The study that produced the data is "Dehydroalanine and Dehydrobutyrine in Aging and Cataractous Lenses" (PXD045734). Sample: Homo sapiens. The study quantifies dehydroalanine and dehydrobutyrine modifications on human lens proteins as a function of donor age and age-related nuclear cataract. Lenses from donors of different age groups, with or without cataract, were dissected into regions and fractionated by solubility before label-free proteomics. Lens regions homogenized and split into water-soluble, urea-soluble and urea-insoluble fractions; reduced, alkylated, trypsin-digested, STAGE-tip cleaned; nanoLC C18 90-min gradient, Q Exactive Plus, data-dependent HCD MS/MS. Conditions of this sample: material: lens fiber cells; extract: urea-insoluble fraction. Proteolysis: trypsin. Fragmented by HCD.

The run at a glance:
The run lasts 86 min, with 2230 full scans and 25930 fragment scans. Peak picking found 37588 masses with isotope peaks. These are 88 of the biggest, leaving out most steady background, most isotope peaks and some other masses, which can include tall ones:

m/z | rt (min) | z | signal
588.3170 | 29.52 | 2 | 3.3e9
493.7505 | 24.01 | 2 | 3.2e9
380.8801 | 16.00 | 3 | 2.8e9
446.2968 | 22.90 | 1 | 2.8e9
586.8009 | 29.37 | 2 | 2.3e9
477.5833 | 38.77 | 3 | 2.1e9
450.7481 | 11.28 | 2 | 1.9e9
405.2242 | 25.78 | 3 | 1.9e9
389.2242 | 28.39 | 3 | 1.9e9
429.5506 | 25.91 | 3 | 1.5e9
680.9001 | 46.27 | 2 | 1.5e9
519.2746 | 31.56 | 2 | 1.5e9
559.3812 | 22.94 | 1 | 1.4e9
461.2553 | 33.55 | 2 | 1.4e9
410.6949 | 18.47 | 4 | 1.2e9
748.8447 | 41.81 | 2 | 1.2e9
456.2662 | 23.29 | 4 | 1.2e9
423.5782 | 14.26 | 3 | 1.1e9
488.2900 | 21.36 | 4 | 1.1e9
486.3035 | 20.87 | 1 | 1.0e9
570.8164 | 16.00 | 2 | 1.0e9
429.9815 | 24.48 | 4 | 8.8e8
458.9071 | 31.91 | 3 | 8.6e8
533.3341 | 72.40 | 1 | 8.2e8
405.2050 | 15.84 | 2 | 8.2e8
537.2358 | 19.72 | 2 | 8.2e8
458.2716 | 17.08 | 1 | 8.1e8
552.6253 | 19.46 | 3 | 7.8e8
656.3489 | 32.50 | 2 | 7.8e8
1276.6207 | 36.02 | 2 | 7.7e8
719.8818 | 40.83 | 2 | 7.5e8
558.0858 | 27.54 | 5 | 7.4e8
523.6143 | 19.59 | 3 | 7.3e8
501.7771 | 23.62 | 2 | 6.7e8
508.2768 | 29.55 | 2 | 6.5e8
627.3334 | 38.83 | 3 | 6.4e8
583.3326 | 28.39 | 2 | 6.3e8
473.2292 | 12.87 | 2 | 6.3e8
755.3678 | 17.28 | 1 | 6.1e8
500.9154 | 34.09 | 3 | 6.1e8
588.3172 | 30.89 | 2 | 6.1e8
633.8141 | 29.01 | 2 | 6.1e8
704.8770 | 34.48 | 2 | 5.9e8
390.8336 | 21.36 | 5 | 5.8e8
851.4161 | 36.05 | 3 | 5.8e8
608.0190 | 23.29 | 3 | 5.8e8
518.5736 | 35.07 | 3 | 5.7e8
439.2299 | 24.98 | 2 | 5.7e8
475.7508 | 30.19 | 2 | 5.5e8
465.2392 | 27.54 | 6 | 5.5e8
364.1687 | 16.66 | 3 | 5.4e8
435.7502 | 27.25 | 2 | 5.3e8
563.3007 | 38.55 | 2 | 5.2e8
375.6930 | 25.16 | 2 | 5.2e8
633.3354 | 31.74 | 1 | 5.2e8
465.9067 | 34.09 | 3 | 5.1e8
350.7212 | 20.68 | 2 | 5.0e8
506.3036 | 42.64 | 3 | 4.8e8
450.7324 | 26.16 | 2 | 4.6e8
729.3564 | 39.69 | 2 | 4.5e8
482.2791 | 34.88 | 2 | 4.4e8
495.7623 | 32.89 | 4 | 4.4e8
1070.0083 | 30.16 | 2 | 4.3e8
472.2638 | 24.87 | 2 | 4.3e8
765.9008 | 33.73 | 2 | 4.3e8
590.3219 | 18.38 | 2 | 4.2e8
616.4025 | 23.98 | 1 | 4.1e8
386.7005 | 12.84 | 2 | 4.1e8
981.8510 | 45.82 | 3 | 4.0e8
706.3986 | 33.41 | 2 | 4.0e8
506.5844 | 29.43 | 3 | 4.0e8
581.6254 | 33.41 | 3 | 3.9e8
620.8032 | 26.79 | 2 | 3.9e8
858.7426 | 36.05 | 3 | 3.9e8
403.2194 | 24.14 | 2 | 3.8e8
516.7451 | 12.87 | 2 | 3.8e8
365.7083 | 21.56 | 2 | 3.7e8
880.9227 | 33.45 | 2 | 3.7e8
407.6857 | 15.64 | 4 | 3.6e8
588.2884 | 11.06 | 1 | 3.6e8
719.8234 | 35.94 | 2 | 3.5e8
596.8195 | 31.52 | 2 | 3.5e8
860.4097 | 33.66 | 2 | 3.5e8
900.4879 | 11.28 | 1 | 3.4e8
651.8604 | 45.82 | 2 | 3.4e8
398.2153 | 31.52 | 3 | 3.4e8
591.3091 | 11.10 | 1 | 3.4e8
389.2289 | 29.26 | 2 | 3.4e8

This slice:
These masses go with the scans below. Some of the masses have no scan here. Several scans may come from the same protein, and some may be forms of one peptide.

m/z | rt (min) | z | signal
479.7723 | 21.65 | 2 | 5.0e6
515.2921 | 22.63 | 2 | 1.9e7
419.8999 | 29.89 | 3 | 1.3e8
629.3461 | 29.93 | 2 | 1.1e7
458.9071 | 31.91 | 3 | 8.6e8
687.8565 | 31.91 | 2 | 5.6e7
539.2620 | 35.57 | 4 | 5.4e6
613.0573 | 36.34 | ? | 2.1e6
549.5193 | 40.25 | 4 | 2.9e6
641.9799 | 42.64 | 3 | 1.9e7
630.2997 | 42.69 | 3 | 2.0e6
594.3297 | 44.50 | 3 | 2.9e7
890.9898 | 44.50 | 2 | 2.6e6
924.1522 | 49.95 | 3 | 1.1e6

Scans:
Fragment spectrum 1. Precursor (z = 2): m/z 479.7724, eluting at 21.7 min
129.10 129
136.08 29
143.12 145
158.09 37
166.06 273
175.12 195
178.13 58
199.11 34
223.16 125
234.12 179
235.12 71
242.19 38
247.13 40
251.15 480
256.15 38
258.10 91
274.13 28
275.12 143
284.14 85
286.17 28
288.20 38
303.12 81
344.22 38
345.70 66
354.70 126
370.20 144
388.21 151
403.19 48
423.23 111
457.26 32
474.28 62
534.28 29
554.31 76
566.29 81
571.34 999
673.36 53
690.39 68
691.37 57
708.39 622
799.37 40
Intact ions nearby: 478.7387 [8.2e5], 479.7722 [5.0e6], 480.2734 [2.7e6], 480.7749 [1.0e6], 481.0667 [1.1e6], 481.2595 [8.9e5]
Hits:
1) IHHPWIR - 99%
Protein: Alpha-crystallin B chain (CRYAB, P02511)
Peak labels:
158.09 → y1-NH3+
175.12 → y1+
223.16 → a2+
235.12 → int. HP
247.13 → int. HH-CO
251.15 → b2+
256.15 → int. PW-CO
275.12 → int. HH
284.14 → int. PW
286.17 → y4++
288.20 → y2+
354.70 → y5++
370.20 → b3-H2O+
388.21 → b3+
423.23 → y6++
457.26 → y3-NH3+
474.28 → y3+
534.28 → int. HPWI
554.31 → y4-NH3+
571.34 → y4+
691.37 → y5-NH3+
708.39 → y5+

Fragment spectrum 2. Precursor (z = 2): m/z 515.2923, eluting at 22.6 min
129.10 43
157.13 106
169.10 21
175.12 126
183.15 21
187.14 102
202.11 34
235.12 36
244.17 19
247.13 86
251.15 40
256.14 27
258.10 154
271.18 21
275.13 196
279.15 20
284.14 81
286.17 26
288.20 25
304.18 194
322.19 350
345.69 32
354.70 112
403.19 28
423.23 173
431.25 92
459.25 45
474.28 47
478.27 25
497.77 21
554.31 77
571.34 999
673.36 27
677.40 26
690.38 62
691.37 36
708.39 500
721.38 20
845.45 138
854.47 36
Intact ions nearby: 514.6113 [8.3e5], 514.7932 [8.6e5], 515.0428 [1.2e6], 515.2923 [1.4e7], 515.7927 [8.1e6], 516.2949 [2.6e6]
Compared with scan 1, this peptide measures about 71.04 Da heavier. Recurring here: that scan's y1+, y2+, y3+, y4+, y4++, y5+, y5++ and y6++. Moved by the same mass: scan 1's b2+ to 322.19 (b3+ here), b3+ to 459.25 (b4+ here).
Hits:
1) AIHHPWIR - 99%
Protein: Alpha-crystallin B chain (CRYAB, P02511)
Peak labels:
157.13 → a2+
175.12 → y1+
235.12 → int. HP
247.13 → int. HH-CO
251.15 → int. IH
256.14 → int. PW-CO
271.18 → y2-NH3+
275.13 → int. HH
284.14 → int. PW
286.17 → y4++
288.20 → y2+
304.18 → b3-H2O+
322.19 → b3+
354.70 → y5++
423.23 → y6++
431.25 → a4+
459.25 → b4+
474.28 → y3+
554.31 → y4-NH3+
571.34 → y4+
691.37 → y5-NH3+
708.39 → y5+
845.45 → y6+

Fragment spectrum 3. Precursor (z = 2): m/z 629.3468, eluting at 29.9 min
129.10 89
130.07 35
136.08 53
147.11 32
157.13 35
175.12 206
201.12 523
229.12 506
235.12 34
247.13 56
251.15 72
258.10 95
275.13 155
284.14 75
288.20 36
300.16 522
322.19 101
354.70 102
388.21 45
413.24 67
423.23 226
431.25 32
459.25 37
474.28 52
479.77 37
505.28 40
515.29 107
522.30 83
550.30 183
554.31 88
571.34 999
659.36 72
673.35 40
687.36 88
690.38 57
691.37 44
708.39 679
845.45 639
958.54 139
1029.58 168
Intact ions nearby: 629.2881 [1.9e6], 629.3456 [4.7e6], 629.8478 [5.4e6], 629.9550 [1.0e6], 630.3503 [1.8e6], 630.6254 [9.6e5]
Compared with scan 2, the neutral mass is about 228.11 Da heavier. Shared peaks include that scan's y1+, y2+, y3+, y4+, y5+, y5++, y6+ and y6++. Shifted by that mass: that scan's b3+ to 550.30 (b5+ here), b4+ to 687.36 (b6+ here).
Hits:
1) DIAIHHPWIR - 99%
Protein: Alpha-crystallin B chain (CRYAB, P02511)
Peak labels:
175.12 → y1+
201.12 → a2+
229.12 → b2+
235.12 → int. HP
247.13 → int. HH-CO
251.15 → int. IH
275.13 → int. HH
284.14 → int. PW
288.20 → y2+
300.16 → b3+
322.19 → int. AIH
354.70 → y5++
388.21 → int. IHH
413.24 → b4+
423.23 → y6++
459.25 → int. AIHH
474.28 → y3+
479.77 → y7++
515.29 → y8++
522.30 → a5+
550.30 → b5+
554.31 → y4-NH3+
571.34 → y4+
659.36 → a6+
687.36 → b6+
691.37 → y5-NH3+
708.39 → y5+
845.45 → y6+
958.54 → y7+
1029.58 → y8+

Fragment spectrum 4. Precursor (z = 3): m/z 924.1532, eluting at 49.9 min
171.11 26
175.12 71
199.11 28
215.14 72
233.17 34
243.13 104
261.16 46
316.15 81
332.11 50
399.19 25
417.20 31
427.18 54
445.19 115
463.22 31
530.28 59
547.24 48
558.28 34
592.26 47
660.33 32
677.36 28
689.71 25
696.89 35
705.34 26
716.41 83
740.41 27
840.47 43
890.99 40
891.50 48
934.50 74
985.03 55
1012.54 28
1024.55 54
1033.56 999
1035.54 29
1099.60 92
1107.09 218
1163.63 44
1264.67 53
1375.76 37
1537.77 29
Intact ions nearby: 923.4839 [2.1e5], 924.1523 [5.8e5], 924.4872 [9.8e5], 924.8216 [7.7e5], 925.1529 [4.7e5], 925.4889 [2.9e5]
Hits:
1) LESDLFPTSTSLSPFYLRPPSFLR - 99%
Protein: Alpha-crystallin B chain (CRYAB, P02511)
Peak labels:
171.11 → int. PT-CO
175.12 → y1+
199.11 → int. PT
215.14 → a2+
233.17 → int. LF-CO
243.13 → b2+
261.16 → int. LF
316.15 → int. SDL
332.11 → int. ESD
417.20 → a4+
427.18 → b4-H2O+
445.19 → b4+
463.22 → int. SDLF
530.28 → a5+
558.28 → b5+
696.89 → y11++
705.34 → b6+
716.41 → y6+
740.41 → y12++
840.47 → y14++
890.99 → y15++
891.50 → y15++ isotope
934.50 → y16++
985.03 → y17++
1024.55 → y18-H2O++
1033.56 → y18++
1107.09 → y19++
1163.63 → y20++
1264.67 → y22++
1375.76 → y11-NH3+

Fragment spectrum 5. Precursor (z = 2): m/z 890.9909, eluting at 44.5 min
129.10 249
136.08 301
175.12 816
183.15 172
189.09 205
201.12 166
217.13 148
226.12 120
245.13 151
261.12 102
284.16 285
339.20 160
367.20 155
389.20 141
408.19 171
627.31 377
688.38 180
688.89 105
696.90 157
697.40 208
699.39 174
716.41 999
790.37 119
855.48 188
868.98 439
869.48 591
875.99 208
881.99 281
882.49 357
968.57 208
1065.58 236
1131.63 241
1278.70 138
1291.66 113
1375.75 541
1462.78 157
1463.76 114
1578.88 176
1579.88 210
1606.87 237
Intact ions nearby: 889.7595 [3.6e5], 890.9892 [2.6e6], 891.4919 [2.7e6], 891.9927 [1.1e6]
Compared with scan 4, this peptide measures about 989.47 Da lighter. Recurring here: that scan's y1+, y6+ and y11++.
Hits:
1) TSLSPFYLRPPSFLR - 90%
Protein: Alpha-crystallin B chain (CRYAB, P02511)
Peak labels:
136.08 → Y immonium
175.12 → y1+
189.09 → b2+
201.12 → int. SL
217.13 → int. PF-CO
245.13 → int. PF
284.16 → b3-H2O+
389.20 → b4+
408.19 → int. PFY
688.38 → y11-NH3++
696.90 → y11++
697.40 → y11++ isotope
699.39 → y6-NH3+
716.41 → y6+
855.48 → y7-NH3+
881.99 → precursor-H2O++
882.49 → precursor-NH3++
968.57 → y8-NH3+
1065.58 → b9+
1131.63 → y9-NH3+
1278.70 → y10-NH3+
1375.75 → y11-NH3+
1462.78 → y12-NH3+
1578.88 → a14+
1579.88 → a14+ isotope
1606.87 → b14+

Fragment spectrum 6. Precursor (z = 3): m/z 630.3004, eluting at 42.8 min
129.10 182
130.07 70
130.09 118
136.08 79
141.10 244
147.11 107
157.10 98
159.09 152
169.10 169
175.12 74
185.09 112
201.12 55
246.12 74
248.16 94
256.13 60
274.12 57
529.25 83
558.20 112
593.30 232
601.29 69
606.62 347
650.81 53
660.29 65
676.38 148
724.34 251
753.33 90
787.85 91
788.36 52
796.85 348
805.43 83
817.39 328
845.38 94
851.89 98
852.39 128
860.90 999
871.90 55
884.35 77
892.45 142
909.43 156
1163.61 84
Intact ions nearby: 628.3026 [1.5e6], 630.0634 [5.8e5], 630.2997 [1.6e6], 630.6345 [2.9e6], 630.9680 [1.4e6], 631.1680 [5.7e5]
Hits:
1) APSWFDTGLSEMRLEK with a sodium ion in place of a proton (+21.982 Da); the site is not settled - 90%
Protein: Alpha-crystallin B chain (CRYAB, P02511)
Peak labels:
129.10 → y1-H2O+
130.09 → y1-NH3+
141.10 → a2+
147.11 → y1+
157.10 → int. PS-CO
159.09 → W immonium
169.10 → b2+
185.09 → int. PS
201.12 → int. LS
246.12 → int. SW-CO
256.13 → b3+
274.12 → int. SW
558.20 → int. SWFD[+21.9819]
606.62 → y15+++
650.81 → y11++
676.38 → y5+
724.34 → y12++
805.43 → y6+
817.39 → y13++
851.89 → y14-H2O++
852.39 → y14-NH3++
860.90 → y14++
871.90 → b15++
884.35 → b8+
892.45 → y7+
909.43 → y15++
1163.61 → y10+

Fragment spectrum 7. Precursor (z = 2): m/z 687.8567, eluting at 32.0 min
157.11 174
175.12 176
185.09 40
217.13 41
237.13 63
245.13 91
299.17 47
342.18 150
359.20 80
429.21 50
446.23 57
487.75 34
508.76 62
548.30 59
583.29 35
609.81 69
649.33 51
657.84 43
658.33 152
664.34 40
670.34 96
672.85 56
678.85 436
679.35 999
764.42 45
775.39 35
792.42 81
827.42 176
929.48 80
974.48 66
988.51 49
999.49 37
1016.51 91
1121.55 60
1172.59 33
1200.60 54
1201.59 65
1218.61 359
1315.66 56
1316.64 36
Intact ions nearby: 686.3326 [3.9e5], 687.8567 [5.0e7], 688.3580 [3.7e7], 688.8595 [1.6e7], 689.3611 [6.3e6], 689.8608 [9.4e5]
Hits:
1) RPFFPFHSPSR - 99%
Protein: Alpha-crystallin B chain (CRYAB, P02511)
Peak labels:
157.11 → y1-H2O+
175.12 → y1+
185.09 → int. SP
237.13 → b2-NH3+
245.13 → y2-NH3+
342.18 → y3-NH3+
359.20 → y3+
429.21 → y4-NH3+
446.23 → y4+
487.75 → y8++
508.76 → b8++
548.30 → b4+
583.29 → y5+
609.81 → y10++
678.85 → precursor-H2O++
679.35 → precursor-NH3++
764.42 → a6+
775.39 → b6-NH3+
792.42 → b6+
827.42 → y7+
929.48 → b7+
974.48 → y8+
988.51 → a8+
1016.51 → b8+
1121.55 → y9+
1200.60 → b10+
1201.59 → y10-NH3+
1218.61 → y10+

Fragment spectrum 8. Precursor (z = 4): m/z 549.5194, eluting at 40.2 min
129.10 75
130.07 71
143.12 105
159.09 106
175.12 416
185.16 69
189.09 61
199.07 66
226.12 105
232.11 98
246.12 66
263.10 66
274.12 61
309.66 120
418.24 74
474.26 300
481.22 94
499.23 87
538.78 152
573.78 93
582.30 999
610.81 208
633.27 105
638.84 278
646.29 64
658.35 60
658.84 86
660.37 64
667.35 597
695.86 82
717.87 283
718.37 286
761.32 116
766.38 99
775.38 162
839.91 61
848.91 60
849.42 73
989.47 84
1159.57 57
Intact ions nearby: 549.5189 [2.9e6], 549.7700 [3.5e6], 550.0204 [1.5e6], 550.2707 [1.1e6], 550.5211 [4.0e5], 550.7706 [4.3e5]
Hits:
1) [+57.0215]-APSWFDTGLSEMRLEKDR - 70%
Protein: Alpha-crystallin B chain (CRYAB, P02511), if the peptide is right
Peak labels:
159.09 → W immonium
175.12 → y1+
226.12 → b2+
263.10 → int. FD
418.24 → y3+
474.26 → y7++
481.22 → b4-H2O+
499.23 → b4+
538.78 → y8++
573.78 → y9-NH3++
582.30 → y9++
633.27 → int. PSWFD
638.84 → y10++
646.29 → b5+
660.37 → y5+
667.35 → y11++
717.87 → y12++
718.37 → y12++ isotope
761.32 → b6+
766.38 → y13-H2O++
775.38 → y13++
839.91 → y14-H2O++
848.91 → y14++

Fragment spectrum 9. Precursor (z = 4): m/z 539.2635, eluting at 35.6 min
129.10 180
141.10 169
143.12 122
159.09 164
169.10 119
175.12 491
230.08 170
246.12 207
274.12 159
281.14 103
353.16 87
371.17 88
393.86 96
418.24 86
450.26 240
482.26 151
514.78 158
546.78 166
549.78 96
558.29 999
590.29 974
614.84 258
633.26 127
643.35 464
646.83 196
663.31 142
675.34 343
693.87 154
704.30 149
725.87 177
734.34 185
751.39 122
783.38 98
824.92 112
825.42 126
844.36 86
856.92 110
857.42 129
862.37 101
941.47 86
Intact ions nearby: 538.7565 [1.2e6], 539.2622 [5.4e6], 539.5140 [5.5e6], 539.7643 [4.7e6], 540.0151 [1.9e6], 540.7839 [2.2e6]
Against scan 6, this peptide measures about 265.15 Da heavier. Shared peaks include that scan's b2+. Moved by the same mass, divided by the ion's charge: scan 6's y11++ to 783.38 (y13++ here), y12++ to 856.92 (y14++ here).
Hits:
1) APSWFDTGLSEM[+15.9949]RLEKDR - 99%
Protein: Alpha-crystallin B chain (CRYAB, P02511)
Peak labels:
141.10 → a2+
159.09 → W immonium
169.10 → b2+
175.12 → y1+
246.12 → int. SW-CO
274.12 → int. SW
353.16 → int. PSW-H2O
371.17 → int. PSW
393.86 → y9+++
418.24 → y3+
450.26 → y7-CH4SO++
482.26 → y7++
514.78 → y8-CH4SO++
546.78 → y8++
558.29 → y9-CH4SO++
590.29 → y9++
614.84 → y10-CH4SO++
643.35 → y5-NH3+
646.83 → y10++
675.34 → y11++
693.87 → y12-CH4SO++
704.30 → b6+
725.87 → y12++
751.39 → y13-CH4SO++
783.38 → y13++
824.92 → y14-CH4SO++
825.42 → y14-CH4SO++ isotope
844.36 → b8-H2O+
856.92 → y14++
857.42 → y14++ isotope
862.37 → b8+

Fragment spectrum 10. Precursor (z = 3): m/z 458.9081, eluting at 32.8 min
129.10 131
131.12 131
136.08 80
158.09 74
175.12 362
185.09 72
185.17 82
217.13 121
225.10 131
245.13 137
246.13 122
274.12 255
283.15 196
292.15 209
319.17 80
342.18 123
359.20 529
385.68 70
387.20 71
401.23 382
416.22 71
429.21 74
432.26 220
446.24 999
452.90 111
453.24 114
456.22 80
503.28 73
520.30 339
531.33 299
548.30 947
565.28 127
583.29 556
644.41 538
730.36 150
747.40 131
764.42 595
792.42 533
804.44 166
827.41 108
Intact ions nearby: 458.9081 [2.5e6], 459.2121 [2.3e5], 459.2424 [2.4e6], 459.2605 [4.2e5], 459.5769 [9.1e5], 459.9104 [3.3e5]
Same neutral mass as scan 7, in a different charge state. Shared peaks include scan 7's b4+, b6+, y1+, y3+, y4+, y5+ and y7+.
Hits:
1) RPFFPFHSPSR - 99%
Protein: Alpha-crystallin B chain (CRYAB, P02511)
Peak labels:
158.09 → y1-NH3+
175.12 → y1+
185.09 → int. SP
225.10 → int. HS
245.13 → y2-NH3+
283.15 → y5-H2O++
292.15 → y5++
342.18 → y3-NH3+
359.20 → y3+
401.23 → b3+
429.21 → y4-NH3+
446.24 → y4+
452.90 → precursor-H2O+++
453.24 → precursor-H2O+++ isotope
520.30 → a4+
548.30 → b4+
565.28 → y5-H2O+
583.29 → y5+
730.36 → y6+
764.42 → a6+
792.42 → b6+
827.41 → y7+

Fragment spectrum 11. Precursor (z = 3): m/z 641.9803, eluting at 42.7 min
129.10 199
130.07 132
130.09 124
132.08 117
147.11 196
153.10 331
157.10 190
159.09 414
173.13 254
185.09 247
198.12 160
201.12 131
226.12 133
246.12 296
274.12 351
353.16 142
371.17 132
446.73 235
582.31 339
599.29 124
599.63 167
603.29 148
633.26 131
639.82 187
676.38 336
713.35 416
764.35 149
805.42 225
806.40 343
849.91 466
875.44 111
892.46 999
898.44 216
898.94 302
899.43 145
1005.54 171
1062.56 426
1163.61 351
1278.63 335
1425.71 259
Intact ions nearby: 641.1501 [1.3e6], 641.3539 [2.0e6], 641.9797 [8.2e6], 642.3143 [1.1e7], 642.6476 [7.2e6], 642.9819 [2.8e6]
Compared with scan 6, this peptide measures about 35.04 Da heavier. Recurring here: scan 6's y1+, y5+, y6+, y7+ and y10+.
Hits:
1) [+57.0215]-APSWFDTGLSEMRLEK - 70%
Protein: Alpha-crystallin B chain (CRYAB, P02511), if the peptide is right
Peak labels:
129.10 → y1-H2O+
130.09 → y1-NH3+
147.11 → y1+
157.10 → int. PS-CO
159.09 → W immonium
173.13 → int. LS-CO
185.09 → int. PS
198.12 → a2+
201.12 → int. LS
226.12 → b2+
246.12 → int. SW-CO
274.12 → int. SW
353.16 → int. PSW-H2O
371.17 → int. PSW
446.73 → y7++
582.31 → y10++
599.29 → y15+++
599.63 → y15+++ isotope
633.26 → int. PSWFD
639.82 → y11++
676.38 → y5+
713.35 → y12++
805.42 → y6+
806.40 → y13++
849.91 → y14++
875.44 → y7-NH3+
892.46 → y7+
898.44 → y15++
898.94 → y15++ isotope
1005.54 → y8+
1062.56 → y9+
1163.61 → y10+
1278.63 → y11+
1425.71 → y12+

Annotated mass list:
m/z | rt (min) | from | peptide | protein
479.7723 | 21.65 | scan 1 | IHHPWIR | CRYAB
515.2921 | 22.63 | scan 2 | AIHHPWIR | CRYAB
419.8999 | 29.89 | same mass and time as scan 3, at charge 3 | DIAIHHPWIR | CRYAB
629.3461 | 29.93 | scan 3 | DIAIHHPWIR | CRYAB
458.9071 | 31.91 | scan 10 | RPFFPFHSPSR | CRYAB
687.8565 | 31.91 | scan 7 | RPFFPFHSPSR | CRYAB
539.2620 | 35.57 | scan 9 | APSWFDTGLSEM[+15.9949]RLEKDR | CRYAB
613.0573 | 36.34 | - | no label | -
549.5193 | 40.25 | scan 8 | [+57.0215]-APSWFDTGLSEMRLEKDR (uncertain) | CRYAB, if the peptide is right
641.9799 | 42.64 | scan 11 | [+57.0215]-APSWFDTGLSEMRLEK (uncertain) | CRYAB, if the peptide is right
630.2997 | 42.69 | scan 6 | APSWFDTGLSEMRLEK with a sodium ion in place of a proton (+21.982 Da) (unlocalised) | CRYAB
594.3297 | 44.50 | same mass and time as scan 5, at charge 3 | TSLSPFYLRPPSFLR | CRYAB
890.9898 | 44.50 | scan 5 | TSLSPFYLRPPSFLR | CRYAB
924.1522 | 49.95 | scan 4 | LESDLFPTSTSLSPFYLRPPSFLR | CRYAB

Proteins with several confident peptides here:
- Scans 1, 2, 3, 4, 5, 6, 7, 9 and 10: 8 peptides of Alpha-crystallin B chain (CRYAB, P02511). These scans cover residues 2-22 and 33-74 of its 175 residues. Scans 8 and 11 may belong here too.